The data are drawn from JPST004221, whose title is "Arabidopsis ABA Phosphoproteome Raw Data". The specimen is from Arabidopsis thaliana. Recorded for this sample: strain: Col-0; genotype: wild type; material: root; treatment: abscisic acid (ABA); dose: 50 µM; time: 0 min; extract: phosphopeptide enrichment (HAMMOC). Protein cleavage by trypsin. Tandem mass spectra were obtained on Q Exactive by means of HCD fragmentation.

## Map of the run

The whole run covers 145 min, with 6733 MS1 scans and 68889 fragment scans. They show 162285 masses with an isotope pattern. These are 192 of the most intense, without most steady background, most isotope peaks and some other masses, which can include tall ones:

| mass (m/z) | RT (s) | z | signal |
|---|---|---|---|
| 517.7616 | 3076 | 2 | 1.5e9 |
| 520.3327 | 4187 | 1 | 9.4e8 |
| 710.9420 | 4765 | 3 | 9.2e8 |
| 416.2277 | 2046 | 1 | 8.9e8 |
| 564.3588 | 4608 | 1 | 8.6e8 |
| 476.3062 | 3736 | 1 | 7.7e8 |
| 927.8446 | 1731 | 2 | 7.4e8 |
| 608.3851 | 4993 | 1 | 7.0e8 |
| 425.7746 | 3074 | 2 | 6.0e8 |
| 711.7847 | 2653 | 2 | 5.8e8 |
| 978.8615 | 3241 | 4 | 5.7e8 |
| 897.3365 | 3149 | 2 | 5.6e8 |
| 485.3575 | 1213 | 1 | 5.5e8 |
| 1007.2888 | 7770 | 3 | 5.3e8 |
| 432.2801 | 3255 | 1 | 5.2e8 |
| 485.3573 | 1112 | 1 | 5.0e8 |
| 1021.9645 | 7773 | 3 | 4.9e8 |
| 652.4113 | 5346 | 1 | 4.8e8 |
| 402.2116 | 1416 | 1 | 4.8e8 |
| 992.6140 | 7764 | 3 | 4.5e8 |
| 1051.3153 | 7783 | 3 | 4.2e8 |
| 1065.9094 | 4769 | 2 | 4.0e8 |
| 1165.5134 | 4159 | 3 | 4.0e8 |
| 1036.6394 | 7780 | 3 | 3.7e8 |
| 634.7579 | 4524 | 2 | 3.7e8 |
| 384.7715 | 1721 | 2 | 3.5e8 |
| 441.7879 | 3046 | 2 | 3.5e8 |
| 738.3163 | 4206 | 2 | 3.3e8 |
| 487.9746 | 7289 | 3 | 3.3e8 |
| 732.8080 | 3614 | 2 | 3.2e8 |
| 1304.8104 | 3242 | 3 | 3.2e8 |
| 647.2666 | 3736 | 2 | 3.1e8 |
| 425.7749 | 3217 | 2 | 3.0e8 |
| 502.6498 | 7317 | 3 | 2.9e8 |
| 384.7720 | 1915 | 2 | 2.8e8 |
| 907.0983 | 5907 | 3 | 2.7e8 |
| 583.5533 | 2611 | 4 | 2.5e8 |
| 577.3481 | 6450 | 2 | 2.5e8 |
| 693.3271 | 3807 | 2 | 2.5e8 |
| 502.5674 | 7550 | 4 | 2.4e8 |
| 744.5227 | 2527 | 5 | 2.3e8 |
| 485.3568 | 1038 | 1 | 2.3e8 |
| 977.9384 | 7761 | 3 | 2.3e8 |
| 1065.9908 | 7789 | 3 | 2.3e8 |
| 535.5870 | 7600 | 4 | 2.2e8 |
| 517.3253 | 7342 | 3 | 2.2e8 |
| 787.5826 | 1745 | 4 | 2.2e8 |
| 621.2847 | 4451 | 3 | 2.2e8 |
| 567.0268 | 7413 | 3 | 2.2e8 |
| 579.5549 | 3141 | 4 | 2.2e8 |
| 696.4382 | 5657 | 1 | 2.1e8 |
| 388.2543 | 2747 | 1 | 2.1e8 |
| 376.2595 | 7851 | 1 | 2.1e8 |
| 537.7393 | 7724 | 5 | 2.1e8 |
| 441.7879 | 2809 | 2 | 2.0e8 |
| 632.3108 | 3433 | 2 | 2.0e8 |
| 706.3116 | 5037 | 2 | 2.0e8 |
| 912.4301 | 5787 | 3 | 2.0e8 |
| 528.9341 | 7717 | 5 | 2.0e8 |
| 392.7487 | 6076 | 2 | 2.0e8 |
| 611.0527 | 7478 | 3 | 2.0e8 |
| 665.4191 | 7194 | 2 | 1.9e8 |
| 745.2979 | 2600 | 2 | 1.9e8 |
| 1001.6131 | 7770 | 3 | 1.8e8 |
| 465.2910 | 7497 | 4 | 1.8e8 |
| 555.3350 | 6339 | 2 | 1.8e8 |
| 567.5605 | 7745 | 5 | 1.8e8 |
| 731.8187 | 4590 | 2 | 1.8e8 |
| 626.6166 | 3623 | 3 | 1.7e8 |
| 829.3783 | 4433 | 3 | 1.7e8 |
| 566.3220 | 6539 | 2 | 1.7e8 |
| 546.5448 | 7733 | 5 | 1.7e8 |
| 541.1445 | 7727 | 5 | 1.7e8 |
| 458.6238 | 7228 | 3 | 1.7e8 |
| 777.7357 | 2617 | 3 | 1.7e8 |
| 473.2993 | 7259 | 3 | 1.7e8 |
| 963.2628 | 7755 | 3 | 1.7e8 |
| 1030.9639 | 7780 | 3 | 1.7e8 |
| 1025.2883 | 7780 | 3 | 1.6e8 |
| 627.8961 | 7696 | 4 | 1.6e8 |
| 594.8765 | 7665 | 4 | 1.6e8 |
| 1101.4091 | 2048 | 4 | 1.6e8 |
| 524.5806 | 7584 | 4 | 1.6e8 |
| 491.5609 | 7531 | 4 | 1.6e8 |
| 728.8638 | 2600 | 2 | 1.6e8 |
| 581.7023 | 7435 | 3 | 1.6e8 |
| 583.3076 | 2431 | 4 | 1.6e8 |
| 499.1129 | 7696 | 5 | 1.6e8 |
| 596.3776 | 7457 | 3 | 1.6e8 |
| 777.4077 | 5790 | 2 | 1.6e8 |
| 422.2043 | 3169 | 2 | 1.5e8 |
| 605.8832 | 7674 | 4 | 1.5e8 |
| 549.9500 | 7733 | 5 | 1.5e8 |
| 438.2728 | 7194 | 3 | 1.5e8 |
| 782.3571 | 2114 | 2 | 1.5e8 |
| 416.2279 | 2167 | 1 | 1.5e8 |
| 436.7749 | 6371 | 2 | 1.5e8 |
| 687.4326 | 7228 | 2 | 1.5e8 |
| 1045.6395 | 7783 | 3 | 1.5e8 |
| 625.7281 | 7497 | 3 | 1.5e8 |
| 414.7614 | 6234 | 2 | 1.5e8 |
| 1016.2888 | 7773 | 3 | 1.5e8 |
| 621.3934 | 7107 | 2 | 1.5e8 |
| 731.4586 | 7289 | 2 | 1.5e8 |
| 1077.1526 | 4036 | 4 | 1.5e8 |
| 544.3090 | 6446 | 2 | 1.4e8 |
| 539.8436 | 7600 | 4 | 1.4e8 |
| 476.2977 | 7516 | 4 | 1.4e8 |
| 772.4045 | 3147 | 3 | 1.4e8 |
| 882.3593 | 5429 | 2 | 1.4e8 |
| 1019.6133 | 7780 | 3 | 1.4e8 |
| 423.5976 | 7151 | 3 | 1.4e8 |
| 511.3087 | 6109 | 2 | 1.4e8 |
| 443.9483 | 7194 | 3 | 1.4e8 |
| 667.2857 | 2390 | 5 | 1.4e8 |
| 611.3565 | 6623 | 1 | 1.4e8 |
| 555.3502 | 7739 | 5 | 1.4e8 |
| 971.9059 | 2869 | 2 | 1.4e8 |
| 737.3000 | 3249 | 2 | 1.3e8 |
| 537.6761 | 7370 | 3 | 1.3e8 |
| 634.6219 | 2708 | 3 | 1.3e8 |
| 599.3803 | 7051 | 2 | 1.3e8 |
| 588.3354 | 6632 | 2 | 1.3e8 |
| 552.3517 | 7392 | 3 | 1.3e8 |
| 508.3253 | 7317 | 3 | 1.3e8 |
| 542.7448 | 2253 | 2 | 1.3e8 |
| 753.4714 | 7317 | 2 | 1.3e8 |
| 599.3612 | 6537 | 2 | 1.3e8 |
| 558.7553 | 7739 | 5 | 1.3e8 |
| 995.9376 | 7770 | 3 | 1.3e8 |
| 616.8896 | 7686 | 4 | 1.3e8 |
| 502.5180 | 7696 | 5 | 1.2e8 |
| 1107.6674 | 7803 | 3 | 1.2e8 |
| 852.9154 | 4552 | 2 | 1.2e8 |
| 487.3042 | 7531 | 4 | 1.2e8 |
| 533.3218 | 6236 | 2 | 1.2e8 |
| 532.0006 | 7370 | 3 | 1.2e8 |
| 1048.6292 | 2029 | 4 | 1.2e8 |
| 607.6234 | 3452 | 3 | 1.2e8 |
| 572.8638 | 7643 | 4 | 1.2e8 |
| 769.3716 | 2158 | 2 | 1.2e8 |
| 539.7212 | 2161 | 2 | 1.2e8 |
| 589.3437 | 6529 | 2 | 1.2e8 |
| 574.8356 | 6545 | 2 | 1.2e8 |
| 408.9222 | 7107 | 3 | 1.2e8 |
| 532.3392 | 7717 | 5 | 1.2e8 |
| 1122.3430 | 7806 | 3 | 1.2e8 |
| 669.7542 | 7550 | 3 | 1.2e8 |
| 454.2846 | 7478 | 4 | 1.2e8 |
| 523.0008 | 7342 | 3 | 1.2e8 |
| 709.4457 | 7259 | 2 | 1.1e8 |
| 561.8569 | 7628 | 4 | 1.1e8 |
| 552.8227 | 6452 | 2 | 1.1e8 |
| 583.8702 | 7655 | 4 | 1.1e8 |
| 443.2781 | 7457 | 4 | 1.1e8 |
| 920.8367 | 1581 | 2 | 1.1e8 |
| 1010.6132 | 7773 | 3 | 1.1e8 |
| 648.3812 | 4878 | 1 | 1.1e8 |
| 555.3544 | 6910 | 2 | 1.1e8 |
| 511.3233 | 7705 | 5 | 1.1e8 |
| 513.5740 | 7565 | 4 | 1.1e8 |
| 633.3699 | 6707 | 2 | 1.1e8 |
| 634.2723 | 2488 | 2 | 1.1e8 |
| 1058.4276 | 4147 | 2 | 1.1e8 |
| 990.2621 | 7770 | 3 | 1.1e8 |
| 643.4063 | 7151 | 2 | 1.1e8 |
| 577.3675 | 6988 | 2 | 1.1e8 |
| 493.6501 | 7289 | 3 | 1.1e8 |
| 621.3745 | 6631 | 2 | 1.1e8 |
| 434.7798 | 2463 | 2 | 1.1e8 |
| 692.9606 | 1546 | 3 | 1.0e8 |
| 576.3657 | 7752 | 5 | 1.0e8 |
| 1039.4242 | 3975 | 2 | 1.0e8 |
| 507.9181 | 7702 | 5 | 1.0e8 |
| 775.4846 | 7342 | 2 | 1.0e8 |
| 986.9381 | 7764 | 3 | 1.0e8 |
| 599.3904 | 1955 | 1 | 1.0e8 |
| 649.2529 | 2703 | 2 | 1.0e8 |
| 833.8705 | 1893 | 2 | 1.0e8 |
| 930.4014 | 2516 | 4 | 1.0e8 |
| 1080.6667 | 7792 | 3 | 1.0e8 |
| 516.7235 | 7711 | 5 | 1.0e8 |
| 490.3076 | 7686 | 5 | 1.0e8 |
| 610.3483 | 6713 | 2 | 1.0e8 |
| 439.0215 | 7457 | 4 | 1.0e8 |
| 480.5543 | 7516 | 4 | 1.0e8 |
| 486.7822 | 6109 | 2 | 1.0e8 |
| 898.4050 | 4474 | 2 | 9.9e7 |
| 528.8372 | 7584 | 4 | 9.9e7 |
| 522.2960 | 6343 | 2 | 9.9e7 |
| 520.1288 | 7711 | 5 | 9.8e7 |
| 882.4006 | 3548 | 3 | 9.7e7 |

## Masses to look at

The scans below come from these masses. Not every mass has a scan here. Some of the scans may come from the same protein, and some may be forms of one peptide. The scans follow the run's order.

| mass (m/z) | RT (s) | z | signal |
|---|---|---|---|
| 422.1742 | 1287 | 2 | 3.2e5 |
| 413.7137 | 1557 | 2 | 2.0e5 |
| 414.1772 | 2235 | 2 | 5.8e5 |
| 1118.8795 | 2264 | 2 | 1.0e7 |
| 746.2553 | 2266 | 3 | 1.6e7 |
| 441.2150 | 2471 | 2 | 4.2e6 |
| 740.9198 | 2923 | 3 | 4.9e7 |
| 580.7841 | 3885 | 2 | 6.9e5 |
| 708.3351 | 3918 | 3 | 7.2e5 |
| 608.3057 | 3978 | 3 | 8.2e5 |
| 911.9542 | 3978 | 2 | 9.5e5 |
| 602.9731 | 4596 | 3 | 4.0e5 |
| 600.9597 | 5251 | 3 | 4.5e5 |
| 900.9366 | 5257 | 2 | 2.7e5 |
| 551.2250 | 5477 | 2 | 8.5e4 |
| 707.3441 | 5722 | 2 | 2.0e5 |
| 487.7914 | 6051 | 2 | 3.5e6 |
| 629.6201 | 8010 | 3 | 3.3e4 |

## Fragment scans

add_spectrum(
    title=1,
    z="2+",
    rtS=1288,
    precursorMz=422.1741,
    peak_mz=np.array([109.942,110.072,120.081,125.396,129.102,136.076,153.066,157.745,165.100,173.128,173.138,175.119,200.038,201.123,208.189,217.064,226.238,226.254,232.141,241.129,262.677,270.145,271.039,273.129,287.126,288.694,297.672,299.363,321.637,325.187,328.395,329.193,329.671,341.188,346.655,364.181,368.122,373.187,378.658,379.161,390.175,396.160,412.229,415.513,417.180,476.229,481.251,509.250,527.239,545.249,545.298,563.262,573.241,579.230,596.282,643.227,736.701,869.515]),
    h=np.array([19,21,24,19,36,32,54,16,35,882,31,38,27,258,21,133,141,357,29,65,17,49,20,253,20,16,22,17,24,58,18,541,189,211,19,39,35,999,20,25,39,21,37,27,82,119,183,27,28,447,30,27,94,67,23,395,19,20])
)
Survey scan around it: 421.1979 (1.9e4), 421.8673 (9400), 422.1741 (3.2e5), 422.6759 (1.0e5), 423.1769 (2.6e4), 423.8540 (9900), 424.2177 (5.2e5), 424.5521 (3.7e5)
Candidates:
1) SLS(ph)M(ox)PGR, 99%
Source protein: At3g06330 (At3g06330, Q9SQT6)
Interpreted peaks: {"373.187": "p-H3PO4^2", "173.128": "a2", "329.193": "y3", "545.249": "y5-H3PO4", "643.227": "y5", "201.123": "b2", "273.129": "y5-H3PO4^2", "329.671": "y6-H3PO4^2", "476.229": "y4", "417.180": "b4-H3PO4", "579.230": "y5-CH4SO", "270.145": "b3-H3PO4", "390.175": "p-CH4SO^2", "175.119": "y1", "412.229": "y4-CH4SO", "368.122": "b3", "232.141": "y2", "378.658": "y6^2"}

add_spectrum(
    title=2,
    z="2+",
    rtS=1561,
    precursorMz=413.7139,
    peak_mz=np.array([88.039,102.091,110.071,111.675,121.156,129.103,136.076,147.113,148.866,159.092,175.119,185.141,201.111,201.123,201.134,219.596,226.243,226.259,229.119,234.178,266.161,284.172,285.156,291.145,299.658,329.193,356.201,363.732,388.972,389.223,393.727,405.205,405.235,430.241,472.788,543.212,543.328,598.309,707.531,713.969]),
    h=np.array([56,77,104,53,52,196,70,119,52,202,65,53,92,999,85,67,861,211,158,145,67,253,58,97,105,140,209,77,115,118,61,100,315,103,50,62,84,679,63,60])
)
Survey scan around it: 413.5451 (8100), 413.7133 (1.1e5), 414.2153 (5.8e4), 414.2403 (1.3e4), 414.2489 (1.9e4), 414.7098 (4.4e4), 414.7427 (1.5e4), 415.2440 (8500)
Candidates: not identified

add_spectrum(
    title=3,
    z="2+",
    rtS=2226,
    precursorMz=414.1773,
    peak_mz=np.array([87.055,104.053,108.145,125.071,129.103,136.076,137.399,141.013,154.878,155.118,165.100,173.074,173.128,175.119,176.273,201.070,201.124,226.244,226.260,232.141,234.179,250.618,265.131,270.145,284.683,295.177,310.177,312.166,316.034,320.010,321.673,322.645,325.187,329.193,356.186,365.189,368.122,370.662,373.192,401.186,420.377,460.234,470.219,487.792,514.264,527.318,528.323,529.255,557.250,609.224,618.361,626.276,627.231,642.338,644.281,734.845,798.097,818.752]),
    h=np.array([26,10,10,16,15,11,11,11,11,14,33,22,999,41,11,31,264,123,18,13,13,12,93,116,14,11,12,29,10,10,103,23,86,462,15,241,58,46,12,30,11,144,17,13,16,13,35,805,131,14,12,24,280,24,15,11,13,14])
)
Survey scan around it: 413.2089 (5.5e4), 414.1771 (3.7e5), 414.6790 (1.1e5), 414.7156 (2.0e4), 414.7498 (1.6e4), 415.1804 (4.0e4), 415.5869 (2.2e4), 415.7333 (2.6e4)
Relative to scan 1, the neutral mass is about 15.99 Da lighter. Shared peaks include that scan's b2, b3, y1, y2 and y3. Moved by the same mass, divided by the ion's charge: scan 1's y4 to 460.234, y5 to 627.231, y6^2 to 370.662.
Candidates:
1) SLS(ph)MPGR, 99%
Source protein: At3g06330 (At3g06330, Q9SQT6)
Interpreted peaks: {"173.128": "a2", "529.255": "y5-H3PO4", "329.193": "y3", "627.231": "y5", "201.124": "b2", "365.189": "p-H3PO4^2", "460.234": "y4", "270.145": "b3-H3PO4", "321.673": "y6-H3PO4^2", "265.131": "y5-H3PO4^2", "368.122": "b3", "370.662": "y6^2", "175.119": "y1", "401.186": "b4-H3PO4", "312.166": "y3-NH3", "642.338": "y6-H3PO4", "609.224": "y5-H2O", "232.141": "y2", "104.053": "Imm-M"}

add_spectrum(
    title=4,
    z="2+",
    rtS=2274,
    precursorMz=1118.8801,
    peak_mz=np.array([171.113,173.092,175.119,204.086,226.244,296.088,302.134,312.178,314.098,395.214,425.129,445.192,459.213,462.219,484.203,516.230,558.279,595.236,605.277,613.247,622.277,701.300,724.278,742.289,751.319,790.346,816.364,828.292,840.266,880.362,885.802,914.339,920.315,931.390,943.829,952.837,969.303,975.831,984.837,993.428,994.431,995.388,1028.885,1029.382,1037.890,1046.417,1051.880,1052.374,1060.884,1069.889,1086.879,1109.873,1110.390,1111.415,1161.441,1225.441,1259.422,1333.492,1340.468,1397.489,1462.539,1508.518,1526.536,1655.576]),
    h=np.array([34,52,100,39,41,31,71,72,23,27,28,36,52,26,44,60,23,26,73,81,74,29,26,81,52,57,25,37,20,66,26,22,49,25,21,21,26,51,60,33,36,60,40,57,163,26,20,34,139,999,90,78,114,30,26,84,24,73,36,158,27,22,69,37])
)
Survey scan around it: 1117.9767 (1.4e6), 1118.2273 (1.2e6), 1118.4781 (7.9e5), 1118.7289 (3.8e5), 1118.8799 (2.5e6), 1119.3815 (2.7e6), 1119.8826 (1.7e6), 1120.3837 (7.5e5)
Candidates:
1) GLES(ph)DEEGDDDDEEYM(ox)HR, 99%
Source protein: Periodic tryptophan protein 2 (PWP2, Q8VYZ5)
Interpreted peaks: {"1069.889": "p-H3PO4^2", "1397.489": "y11", "175.119": "y1", "1086.879": "p-CH4SO^2", "1225.441": "y9", "613.247": "b6-H3PO4", "742.289": "b7-H3PO4", "1109.873": "p-H2O^2", "622.277": "y4", "1333.492": "y11-CH4SO", "312.178": "y2", "1526.536": "y12", "880.362": "y6", "984.837": "y16-H3PO4^2", "995.388": "y7", "751.319": "y5", "459.213": "y3", "920.315": "y15-H3PO4^2", "484.203": "b5-H3PO4", "828.292": "y13^2", "1655.576": "y13", "1340.468": "y10", "171.113": "b2", "1462.539": "y12-CH4SO", "395.214": "y3-CH4SO", "1046.417": "y8-CH4SO", "885.802": "y14^2", "969.303": "y15^2", "1161.441": "y9-CH4SO", "816.364": "y6-CH4SO", "931.390": "y7-CH4SO", "1259.422": "b12-H3PO4", "558.279": "y4-CH4SO", "1508.518": "y12-H2O", "914.339": "b9-H3PO4", "840.266": "b7"}

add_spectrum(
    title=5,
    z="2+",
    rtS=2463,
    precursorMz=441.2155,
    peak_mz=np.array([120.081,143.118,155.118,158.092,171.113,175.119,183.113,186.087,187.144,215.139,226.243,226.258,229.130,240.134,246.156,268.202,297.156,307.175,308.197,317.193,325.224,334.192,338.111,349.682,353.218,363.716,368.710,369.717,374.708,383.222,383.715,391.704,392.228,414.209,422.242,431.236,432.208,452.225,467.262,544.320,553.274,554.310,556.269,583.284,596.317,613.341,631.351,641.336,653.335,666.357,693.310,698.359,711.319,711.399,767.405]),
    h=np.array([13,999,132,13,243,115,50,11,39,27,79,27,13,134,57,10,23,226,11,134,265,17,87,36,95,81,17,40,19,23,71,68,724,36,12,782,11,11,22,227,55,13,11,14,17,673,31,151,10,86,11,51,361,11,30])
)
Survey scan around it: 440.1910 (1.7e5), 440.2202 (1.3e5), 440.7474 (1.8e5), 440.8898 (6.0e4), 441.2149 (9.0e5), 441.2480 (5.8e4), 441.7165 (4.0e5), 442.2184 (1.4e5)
Candidates:
1) GIS(ph)INAAR, 99%
Source protein: V-type proton ATPase subunit D (VHA-D, Q9XGM1)
Interpreted peaks: {"143.118": "a2", "431.236": "y4", "392.228": "p-H3PO4^2", "613.341": "y6-H3PO4", "711.319": "y6", "171.113": "b2", "544.320": "y5", "307.175": "y6-H3PO4^2", "317.193": "y3", "240.134": "b3-H3PO4", "175.119": "y1", "353.218": "b4-H3PO4", "338.111": "b3", "363.716": "y7-H3PO4^2", "246.156": "y2", "414.209": "y4-NH3", "467.262": "b5-H3PO4", "158.092": "y1-NH3", "229.130": "y2-NH3", "186.087": "internal NA", "693.310": "y6-H2O", "432.208": "p-H2O^2"}

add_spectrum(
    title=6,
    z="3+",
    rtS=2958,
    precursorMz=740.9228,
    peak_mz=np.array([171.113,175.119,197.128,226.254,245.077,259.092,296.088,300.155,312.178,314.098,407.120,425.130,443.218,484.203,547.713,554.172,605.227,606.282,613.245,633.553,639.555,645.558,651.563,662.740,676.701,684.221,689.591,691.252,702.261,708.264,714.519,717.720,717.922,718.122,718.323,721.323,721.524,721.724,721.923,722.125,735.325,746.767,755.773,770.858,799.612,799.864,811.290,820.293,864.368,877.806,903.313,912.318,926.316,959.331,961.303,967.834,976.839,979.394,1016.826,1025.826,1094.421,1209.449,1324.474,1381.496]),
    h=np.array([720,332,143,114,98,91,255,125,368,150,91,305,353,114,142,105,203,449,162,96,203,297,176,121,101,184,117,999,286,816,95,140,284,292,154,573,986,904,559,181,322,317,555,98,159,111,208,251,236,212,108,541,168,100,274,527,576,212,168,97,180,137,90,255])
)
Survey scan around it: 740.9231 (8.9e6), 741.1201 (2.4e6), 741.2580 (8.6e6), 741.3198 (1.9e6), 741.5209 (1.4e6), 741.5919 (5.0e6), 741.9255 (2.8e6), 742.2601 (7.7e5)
Compared with scan 4, this peptide measures about 16.00 Da lighter. Shared peaks include that scan's b2, y1 and y2. Shifted by that mass: scan 4's y3 to 443.218, y4 to 606.282, y5 to 735.325, y6 to 864.368, y7 to 979.394.
Candidates:
1) GLES(ph)DEEGDDDDEEYMHR, 99%
Source protein: Periodic tryptophan protein 2 (PWP2, Q8VYZ5)
Interpreted peaks: {"691.252": "y11^2", "708.264": "p-H3PO4^3", "171.113": "b2", "976.839": "y16-H3PO4^2", "755.773": "y12^2", "912.318": "y15-H3PO4^2", "606.282": "y4", "312.178": "y2", "443.218": "y3", "175.119": "y1", "735.325": "y5", "746.767": "y12-H2O^2", "961.303": "y15^2", "1381.496": "y11", "820.293": "y13^2", "864.368": "y6", "877.806": "y14^2", "979.394": "y7", "811.290": "y13-H2O^2", "605.227": "y9^2", "684.221": "y16^3", "1094.421": "y8", "1016.826": "y16-H2O^2", "613.245": "b6-H3PO4", "547.713": "y8^2", "1209.449": "y9", "300.155": "b3", "662.740": "y10^2", "484.203": "b5-H3PO4", "245.077": "internal DE", "1025.826": "y16^2", "259.092": "internal EE", "1324.474": "y10"}

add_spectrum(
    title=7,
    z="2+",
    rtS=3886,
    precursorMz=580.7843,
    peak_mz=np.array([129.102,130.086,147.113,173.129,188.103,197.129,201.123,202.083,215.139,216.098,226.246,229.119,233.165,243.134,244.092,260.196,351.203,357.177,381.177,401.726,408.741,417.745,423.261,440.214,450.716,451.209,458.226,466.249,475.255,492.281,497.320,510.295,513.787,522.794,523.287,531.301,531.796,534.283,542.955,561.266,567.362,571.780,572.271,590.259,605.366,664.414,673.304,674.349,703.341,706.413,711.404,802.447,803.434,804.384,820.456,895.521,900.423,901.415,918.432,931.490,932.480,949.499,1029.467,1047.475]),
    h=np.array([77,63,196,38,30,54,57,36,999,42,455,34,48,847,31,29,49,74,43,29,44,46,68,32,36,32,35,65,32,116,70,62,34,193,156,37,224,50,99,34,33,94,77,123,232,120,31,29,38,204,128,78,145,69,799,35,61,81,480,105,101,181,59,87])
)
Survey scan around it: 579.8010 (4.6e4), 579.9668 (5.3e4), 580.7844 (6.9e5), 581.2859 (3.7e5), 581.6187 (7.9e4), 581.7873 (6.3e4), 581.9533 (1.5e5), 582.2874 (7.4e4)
Candidates:
1) LENTIS(ph)YIK, 99%
Source protein: V-type proton ATPase subunit D (VHA-D, Q9XGM1)
Interpreted peaks: {"215.139": "a2", "243.134": "b2", "820.456": "y7-H3PO4", "918.432": "y7", "605.366": "y5-H3PO4", "531.796": "p-H3PO4^2", "706.413": "y6-H3PO4", "147.113": "y1", "949.499": "y8-H3PO4", "590.259": "y4", "492.281": "y4-H3PO4", "571.780": "p-H2O^2", "1047.475": "y8", "901.415": "y7-NH3", "129.102": "y1-H2O", "572.271": "p-NH3^2", "357.177": "b3", "804.384": "y6", "423.261": "y3", "130.086": "y1-NH3", "900.423": "y7-H2O", "1029.467": "y8-H2O", "216.098": "internal NT", "703.341": "y5", "450.716": "y7-H2O^2", "458.226": "b4", "475.255": "y8-H3PO4^2", "451.209": "y7-NH3^2", "440.214": "b4-H2O", "244.092": "internal EN", "188.103": "internal NT-CO", "260.196": "y2"}

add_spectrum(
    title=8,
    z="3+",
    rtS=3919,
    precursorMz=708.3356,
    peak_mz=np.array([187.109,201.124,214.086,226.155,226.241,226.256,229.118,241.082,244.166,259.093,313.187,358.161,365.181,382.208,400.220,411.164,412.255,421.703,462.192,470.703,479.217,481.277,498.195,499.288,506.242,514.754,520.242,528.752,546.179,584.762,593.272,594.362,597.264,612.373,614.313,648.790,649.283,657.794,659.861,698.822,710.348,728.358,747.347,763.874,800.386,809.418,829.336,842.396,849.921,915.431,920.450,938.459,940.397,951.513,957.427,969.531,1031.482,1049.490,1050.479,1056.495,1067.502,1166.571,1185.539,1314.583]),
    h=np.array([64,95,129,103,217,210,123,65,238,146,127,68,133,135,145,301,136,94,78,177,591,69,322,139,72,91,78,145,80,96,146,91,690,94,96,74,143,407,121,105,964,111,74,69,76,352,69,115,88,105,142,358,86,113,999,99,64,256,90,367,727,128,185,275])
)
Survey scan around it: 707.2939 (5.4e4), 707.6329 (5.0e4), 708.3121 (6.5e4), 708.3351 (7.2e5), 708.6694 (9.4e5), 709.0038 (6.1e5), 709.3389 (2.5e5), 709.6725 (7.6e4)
Candidates:
1) KPSVSDNNDVEEVLVSS(ph)PK, 98%
Source protein: hypothetical protein (AT9943_LOCUS7678, A0A7G2ED94)
Interpreted peaks: {"957.427": "b9", "710.348": "y6", "1067.502": "y9", "597.264": "y5", "479.217": "b9^2", "657.794": "b12^2", "1056.495": "b10", "938.459": "y8", "809.418": "y7", "498.195": "y4", "411.164": "y3", "1314.583": "b12", "1049.490": "y9-H2O", "244.166": "y2", "1185.539": "b11", "470.703": "b9-NH3^2", "593.272": "b11^2", "259.093": "internal EE", "528.752": "b10^2", "400.220": "y4-H3PO4", "649.283": "b12-NH3^2", "920.450": "y8-H2O", "499.288": "b5", "412.255": "b4", "1166.571": "y10", "313.187": "b3", "229.118": "internal VE", "842.396": "b8", "728.358": "b7", "698.822": "b13-NH3^2", "226.155": "b2", "969.531": "y9-H3PO4", "584.762": "b11-NH3^2", "614.313": "b6", "201.124": "internal VE-CO", "421.703": "b8^2", "612.373": "y6-H3PO4", "1050.479": "y9-NH3", "940.397": "b9-NH3", "520.242": "b10-NH3^2", "648.790": "b12-H2O^2", "481.277": "b5-H2O", "763.874": "b14^2", "358.161": "internal VEE", "241.082": "internal EE-H2O", "187.109": "internal SV"}

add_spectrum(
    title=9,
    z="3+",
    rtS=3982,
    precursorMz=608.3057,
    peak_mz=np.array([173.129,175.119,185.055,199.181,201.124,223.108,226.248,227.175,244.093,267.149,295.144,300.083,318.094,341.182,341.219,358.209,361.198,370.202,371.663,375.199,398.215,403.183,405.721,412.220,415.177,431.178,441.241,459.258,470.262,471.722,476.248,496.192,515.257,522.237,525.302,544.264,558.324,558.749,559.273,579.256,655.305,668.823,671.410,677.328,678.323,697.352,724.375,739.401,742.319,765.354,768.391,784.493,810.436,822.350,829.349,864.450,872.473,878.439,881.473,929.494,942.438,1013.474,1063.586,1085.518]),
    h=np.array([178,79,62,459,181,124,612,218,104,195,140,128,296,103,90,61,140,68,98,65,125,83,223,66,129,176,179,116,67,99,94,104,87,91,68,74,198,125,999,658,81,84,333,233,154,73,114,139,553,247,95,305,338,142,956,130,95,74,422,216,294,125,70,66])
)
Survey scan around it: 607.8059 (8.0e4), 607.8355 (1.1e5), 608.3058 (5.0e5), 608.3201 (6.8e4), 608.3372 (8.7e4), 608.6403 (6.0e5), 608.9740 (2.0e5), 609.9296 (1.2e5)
Candidates:
1) IINEPTAAALSYGM(ox)NNK, 99%
Source protein: Heat shock 70 kDa protein 9, mitochondrial (HSP70-9, Q8GUM2)
Interpreted peaks: {"829.349": "y7", "579.256": "y5", "742.319": "y6", "199.181": "a2", "881.473": "b9", "810.436": "b8", "942.438": "y8", "765.354": "y7-CH4SO", "677.328": "y13^2", "227.175": "b2", "201.124": "internal LS", "173.129": "internal LS-CO", "678.323": "y6-CH4SO", "739.401": "b7", "864.450": "b9-NH3", "415.177": "y7^2", "1013.474": "y9", "244.093": "internal NE", "341.182": "internal PTAA", "471.722": "y8^2", "371.663": "y6^2", "522.237": "y4", "341.219": "b3", "515.257": "y5-CH4SO", "878.439": "y8-CH4SO", "1063.586": "b11-H2O", "525.302": "internal PTAAAL", "470.262": "b4", "412.220": "internal PTAAA", "375.199": "y3"}

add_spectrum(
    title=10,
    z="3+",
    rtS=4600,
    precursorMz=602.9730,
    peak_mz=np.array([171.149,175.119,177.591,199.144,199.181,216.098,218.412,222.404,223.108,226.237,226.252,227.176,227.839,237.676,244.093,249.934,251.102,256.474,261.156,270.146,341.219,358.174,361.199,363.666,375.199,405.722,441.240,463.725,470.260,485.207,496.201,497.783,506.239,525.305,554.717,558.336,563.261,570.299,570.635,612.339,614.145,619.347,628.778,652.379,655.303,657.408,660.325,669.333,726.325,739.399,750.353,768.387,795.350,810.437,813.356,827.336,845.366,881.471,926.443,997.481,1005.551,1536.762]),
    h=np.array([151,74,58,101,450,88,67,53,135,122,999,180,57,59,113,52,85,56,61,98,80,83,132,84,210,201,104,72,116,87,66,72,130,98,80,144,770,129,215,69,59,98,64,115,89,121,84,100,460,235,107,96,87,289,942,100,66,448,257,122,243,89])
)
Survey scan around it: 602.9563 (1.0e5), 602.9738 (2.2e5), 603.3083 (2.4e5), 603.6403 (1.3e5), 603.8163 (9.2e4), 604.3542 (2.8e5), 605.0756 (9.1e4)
Relative to scan 9, the neutral mass is about 16.00 Da lighter. Recurring here: scan 9's b2, b3, b4, b7, b8, b9 and y3. Moved by the same mass, divided by the ion's charge: scan 9's y4 to 506.239, y5 to 563.261, y6 to 726.325, y6^2 to 363.666, y7 to 813.356.
Candidates:
1) IINEPTAAALSYGMNNK, 99%
Source protein: Heat shock 70 kDa protein 9, mitochondrial (HSP70-9, Q8GUM2)
Interpreted peaks: {"813.356": "y7", "563.261": "y5", "726.325": "y6", "199.181": "a2", "881.471": "b9", "810.437": "b8", "926.443": "y8", "739.399": "b7", "375.199": "y3", "227.176": "b2", "223.108": "internal SY-CO", "506.239": "y4", "997.481": "y9", "470.260": "b4", "244.093": "internal NE", "669.333": "y13^2", "525.305": "internal PTAAAL", "270.146": "internal PTA", "216.098": "internal NE-CO", "795.350": "y7-H2O", "251.102": "internal SY", "660.325": "y13-H2O^2", "363.666": "y6^2", "358.174": "y3-NH3", "341.219": "b3", "463.725": "y8^2", "261.156": "y2"}

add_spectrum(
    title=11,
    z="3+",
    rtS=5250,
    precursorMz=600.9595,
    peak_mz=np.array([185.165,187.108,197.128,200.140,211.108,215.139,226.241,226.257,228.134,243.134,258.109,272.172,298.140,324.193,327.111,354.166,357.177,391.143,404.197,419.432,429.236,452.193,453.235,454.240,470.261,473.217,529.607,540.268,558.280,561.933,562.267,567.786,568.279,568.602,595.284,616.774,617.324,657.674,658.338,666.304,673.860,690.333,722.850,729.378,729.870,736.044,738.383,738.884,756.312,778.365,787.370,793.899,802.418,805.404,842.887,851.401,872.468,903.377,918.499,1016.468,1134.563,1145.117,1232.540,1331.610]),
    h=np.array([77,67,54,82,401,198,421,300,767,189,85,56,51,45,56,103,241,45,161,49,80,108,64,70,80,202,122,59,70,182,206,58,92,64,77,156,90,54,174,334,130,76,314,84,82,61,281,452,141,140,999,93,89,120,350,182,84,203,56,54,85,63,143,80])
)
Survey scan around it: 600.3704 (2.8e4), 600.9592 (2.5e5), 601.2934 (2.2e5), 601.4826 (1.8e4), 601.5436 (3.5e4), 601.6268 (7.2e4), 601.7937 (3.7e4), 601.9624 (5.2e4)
Candidates:
1) VQEIVSEIFGKS(ph)PC(cam)K, 99%
Source protein: Heat shock 70 kDa protein 9, mitochondrial (HSP70-9, Q8GUM2)
Interpreted peaks: {"787.370": "y13^2", "228.134": "b2", "738.884": "y13-H3PO4^2 M+1", "211.108": "b2-NH3", "842.887": "y14-NH3^2", "666.304": "y11^2", "722.850": "y12^2", "738.383": "y13-H3PO4^2", "357.177": "b3", "903.377": "y7", "473.217": "y4-H3PO4", "215.139": "internal EI-CO", "243.134": "internal EI", "851.401": "y14^2", "658.338": "y6-H3PO4", "404.197": "y3", "616.774": "y10^2", "1232.540": "y10", "756.312": "y6", "778.365": "y13-H2O^2", "673.860": "y12-H3PO4^2", "805.404": "y7-H3PO4", "452.193": "y7^2", "617.324": "y11-H3PO4^2", "802.418": "y14-H3PO4^2", "258.109": "internal QE", "1134.563": "y10-H3PO4", "200.140": "a2", "429.236": "internal EIVS", "470.261": "b4", "1331.610": "y11", "595.284": "p-NH3^3", "690.333": "b12-H2O^2", "187.108": "internal VS", "453.235": "b4-NH3", "567.786": "y10-H3PO4^2", "1016.468": "y8"}

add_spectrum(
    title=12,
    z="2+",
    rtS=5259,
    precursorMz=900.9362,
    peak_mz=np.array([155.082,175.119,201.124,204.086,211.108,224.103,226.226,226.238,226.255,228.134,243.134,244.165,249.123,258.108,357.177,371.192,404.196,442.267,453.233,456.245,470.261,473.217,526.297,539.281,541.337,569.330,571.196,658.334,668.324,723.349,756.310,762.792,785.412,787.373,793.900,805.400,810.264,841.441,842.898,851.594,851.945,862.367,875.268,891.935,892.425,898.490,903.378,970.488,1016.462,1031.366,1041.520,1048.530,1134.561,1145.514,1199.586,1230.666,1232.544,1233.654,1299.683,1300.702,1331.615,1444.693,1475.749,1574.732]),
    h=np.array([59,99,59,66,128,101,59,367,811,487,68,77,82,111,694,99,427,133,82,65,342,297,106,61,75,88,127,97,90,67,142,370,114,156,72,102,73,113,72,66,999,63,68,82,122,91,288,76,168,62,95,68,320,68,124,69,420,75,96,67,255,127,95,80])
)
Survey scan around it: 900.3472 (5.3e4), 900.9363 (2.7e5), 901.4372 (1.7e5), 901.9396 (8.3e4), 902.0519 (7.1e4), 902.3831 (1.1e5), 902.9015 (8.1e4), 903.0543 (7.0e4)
Same neutral mass as scan 11, in a different charge state and at about the same time. Shared peaks include scan 11's b4, y3, y6, y7, y8, y10, y11 and y13^2.
Candidates:
1) VQEIVSEIFGKS(ph)PC(cam)K, 99%
Source protein: Heat shock 70 kDa protein 9, mitochondrial (HSP70-9, Q8GUM2)
Interpreted peaks: {"851.945": "p-H3PO4^2", "357.177": "b3", "228.134": "b2", "404.196": "y3", "1232.544": "y10", "470.261": "b4", "1134.561": "y10-H3PO4", "473.217": "y4-H3PO4", "903.378": "y7", "1331.615": "y11", "1016.462": "y8", "787.373": "y13^2", "756.310": "y6", "442.267": "a4", "211.108": "b2-NH3", "1444.693": "y12", "571.196": "y4", "892.425": "p-NH3^2", "785.412": "b7", "258.108": "internal QE", "805.400": "y7-H3PO4", "371.192": "internal QEI", "658.334": "y6-H3PO4", "1299.683": "b12-H3PO4", "1475.749": "y13-H3PO4", "898.490": "b8", "569.330": "b5", "891.935": "p-H2O^2", "453.233": "b4-NH3", "541.337": "a5", "842.898": "y14-NH3^2", "1230.666": "b11", "1145.514": "y9", "243.134": "internal EI"}

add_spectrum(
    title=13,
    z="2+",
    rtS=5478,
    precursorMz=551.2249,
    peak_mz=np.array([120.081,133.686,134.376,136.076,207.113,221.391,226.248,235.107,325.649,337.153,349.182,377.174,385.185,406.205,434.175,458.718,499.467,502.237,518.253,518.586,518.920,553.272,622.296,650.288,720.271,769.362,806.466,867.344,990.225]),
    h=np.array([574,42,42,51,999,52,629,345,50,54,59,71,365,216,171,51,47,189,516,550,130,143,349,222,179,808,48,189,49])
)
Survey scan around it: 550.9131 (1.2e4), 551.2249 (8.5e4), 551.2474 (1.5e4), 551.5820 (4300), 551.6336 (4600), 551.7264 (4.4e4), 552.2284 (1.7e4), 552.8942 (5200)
Candidates:
1) SFFS(ph)FGSSR, 99%
Source protein: RING-H2 finger protein ATL16 (ATL16, Q9LSW9)
Interpreted peaks: {"207.113": "a2", "769.362": "y7-H3PO4", "120.081": "Imm-F", "385.185": "y7-H3PO4^2", "622.296": "y6-H3PO4", "235.107": "b2", "406.205": "y4", "502.237": "p-H3PO4^2", "867.344": "y7", "720.271": "y6", "434.175": "y7^2", "553.272": "y5", "349.182": "y3", "458.718": "y8-H3PO4^2"}

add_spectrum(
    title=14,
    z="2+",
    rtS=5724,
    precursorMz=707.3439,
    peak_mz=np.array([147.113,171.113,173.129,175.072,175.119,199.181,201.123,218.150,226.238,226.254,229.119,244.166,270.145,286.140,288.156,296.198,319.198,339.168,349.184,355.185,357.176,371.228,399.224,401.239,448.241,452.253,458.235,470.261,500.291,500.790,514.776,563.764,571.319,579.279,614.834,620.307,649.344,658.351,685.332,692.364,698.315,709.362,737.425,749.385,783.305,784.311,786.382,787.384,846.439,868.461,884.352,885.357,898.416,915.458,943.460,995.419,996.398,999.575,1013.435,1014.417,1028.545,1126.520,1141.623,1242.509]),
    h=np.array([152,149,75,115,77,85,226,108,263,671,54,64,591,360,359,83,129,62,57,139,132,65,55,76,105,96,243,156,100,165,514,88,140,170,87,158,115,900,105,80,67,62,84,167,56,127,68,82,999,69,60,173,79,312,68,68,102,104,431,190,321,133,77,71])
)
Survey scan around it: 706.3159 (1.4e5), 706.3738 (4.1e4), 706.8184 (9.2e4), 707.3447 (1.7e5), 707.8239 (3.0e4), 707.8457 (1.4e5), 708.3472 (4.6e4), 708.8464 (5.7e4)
Candidates:
1) SSLLS(ph)PGLMETAK, 90%
Source protein: At3g06330 (At3g06330, Q9SQT6)
Interpreted peaks: {"846.439": "y8", "658.351": "p-H3PO4^2", "270.145": "b3-H2O", "514.776": "y10-H3PO4^2", "1013.435": "y9", "288.156": "b3", "1028.545": "y10-H3PO4", "915.458": "y9-H3PO4", "458.235": "y9-H3PO4^2", "201.123": "y2-NH3", "579.279": "y5", "749.385": "y7", "620.307": "y11^2", "470.261": "b5-H3PO4", "147.113": "y1", "171.113": "internal GL", "571.319": "y11-H3PO4^2", "1126.520": "y10", "319.198": "y3", "175.072": "b2", "218.150": "y2", "448.241": "y4", "563.764": "y10^2", "614.834": "y12-H3PO4^2", "737.425": "b8-H3PO4", "692.364": "y6", "1141.623": "y11-H3PO4", "401.239": "b4", "868.461": "b9-H3PO4", "995.419": "y9-H2O"}

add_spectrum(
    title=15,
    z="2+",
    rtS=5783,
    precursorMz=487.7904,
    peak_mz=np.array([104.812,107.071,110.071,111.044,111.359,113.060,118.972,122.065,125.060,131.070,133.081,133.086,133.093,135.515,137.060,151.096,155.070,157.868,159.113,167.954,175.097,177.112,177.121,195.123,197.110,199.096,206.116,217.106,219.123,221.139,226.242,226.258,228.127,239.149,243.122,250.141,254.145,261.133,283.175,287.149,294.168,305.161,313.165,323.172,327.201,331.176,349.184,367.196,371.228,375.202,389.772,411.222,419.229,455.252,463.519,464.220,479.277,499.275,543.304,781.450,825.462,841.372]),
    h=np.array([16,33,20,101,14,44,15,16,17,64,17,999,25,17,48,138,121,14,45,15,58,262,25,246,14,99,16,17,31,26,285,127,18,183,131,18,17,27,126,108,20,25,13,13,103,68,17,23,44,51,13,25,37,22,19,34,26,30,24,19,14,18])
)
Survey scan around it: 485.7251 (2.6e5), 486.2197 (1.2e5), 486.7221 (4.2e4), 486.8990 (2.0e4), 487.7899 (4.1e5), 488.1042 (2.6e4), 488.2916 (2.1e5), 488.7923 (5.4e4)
Candidates: no peptide assigned

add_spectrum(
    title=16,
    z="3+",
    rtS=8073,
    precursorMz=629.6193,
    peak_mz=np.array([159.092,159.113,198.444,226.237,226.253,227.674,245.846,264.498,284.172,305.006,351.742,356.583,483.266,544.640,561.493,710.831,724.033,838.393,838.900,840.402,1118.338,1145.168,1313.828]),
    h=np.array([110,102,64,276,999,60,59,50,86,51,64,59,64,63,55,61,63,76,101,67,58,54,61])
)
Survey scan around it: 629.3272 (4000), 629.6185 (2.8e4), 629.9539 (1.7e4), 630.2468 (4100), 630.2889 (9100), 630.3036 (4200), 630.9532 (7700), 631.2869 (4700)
Candidates: unknown

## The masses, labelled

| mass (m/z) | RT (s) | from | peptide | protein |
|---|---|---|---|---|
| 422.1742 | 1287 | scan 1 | SLS(ph)M(ox)PGR | At3g06330 (Q9SQT6) |
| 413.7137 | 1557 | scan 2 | no label | - |
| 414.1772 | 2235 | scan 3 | SLS(ph)MPGR | At3g06330 (Q9SQT6) |
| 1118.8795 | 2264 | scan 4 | GLES(ph)DEEGDDDDEEYM(ox)HR | PWP2 |
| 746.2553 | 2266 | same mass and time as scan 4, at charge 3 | GLES(ph)DEEGDDDDEEYM(ox)HR | PWP2 |
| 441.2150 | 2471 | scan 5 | GIS(ph)INAAR | VHA-D |
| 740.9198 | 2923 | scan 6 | GLES(ph)DEEGDDDDEEYMHR | PWP2 |
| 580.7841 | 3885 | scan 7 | LENTIS(ph)YIK | VHA-D |
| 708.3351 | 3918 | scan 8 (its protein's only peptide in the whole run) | KPSVSDNNDVEEVLVSS(ph)PK | hypothetical protein (A0A7G2ED94) (rests on one peptide) |
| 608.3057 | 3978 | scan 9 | IINEPTAAALSYGM(ox)NNK | HSP70-9 |
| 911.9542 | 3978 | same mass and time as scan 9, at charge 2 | IINEPTAAALSYGM(ox)NNK | HSP70-9 |
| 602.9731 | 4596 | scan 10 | IINEPTAAALSYGMNNK | HSP70-9 |
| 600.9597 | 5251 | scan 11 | VQEIVSEIFGKS(ph)PC(cam)K | HSP70-9 |
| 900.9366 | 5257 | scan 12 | VQEIVSEIFGKS(ph)PC(cam)K | HSP70-9 |
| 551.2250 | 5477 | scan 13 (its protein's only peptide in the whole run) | SFFS(ph)FGSSR | ATL16 (rests on one peptide) |
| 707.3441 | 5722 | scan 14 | SSLLS(ph)PGLMETAK | At3g06330 (Q9SQT6) |
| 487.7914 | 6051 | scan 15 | no label | - |
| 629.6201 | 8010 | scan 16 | no label | - |

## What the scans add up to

- Scans 1, 3 and 14: 2 peptides of At3g06330 (At3g06330, Q9SQT6). These scans cover residues 104-116 and 167-173 of its 426 residues.
- Scans 5 and 7: 2 peptides of V-type proton ATPase subunit D (VHA-D, Q9XGM1). These scans cover residues 182-190 and 239-246 of its 261 residues.
- Scans 9, 10, 11 and 12: 2 peptides of Heat shock 70 kDa protein 9, mitochondrial (HSP70-9, Q8GUM2). These scans cover residues 218-234 and 393-407 of its 682 residues.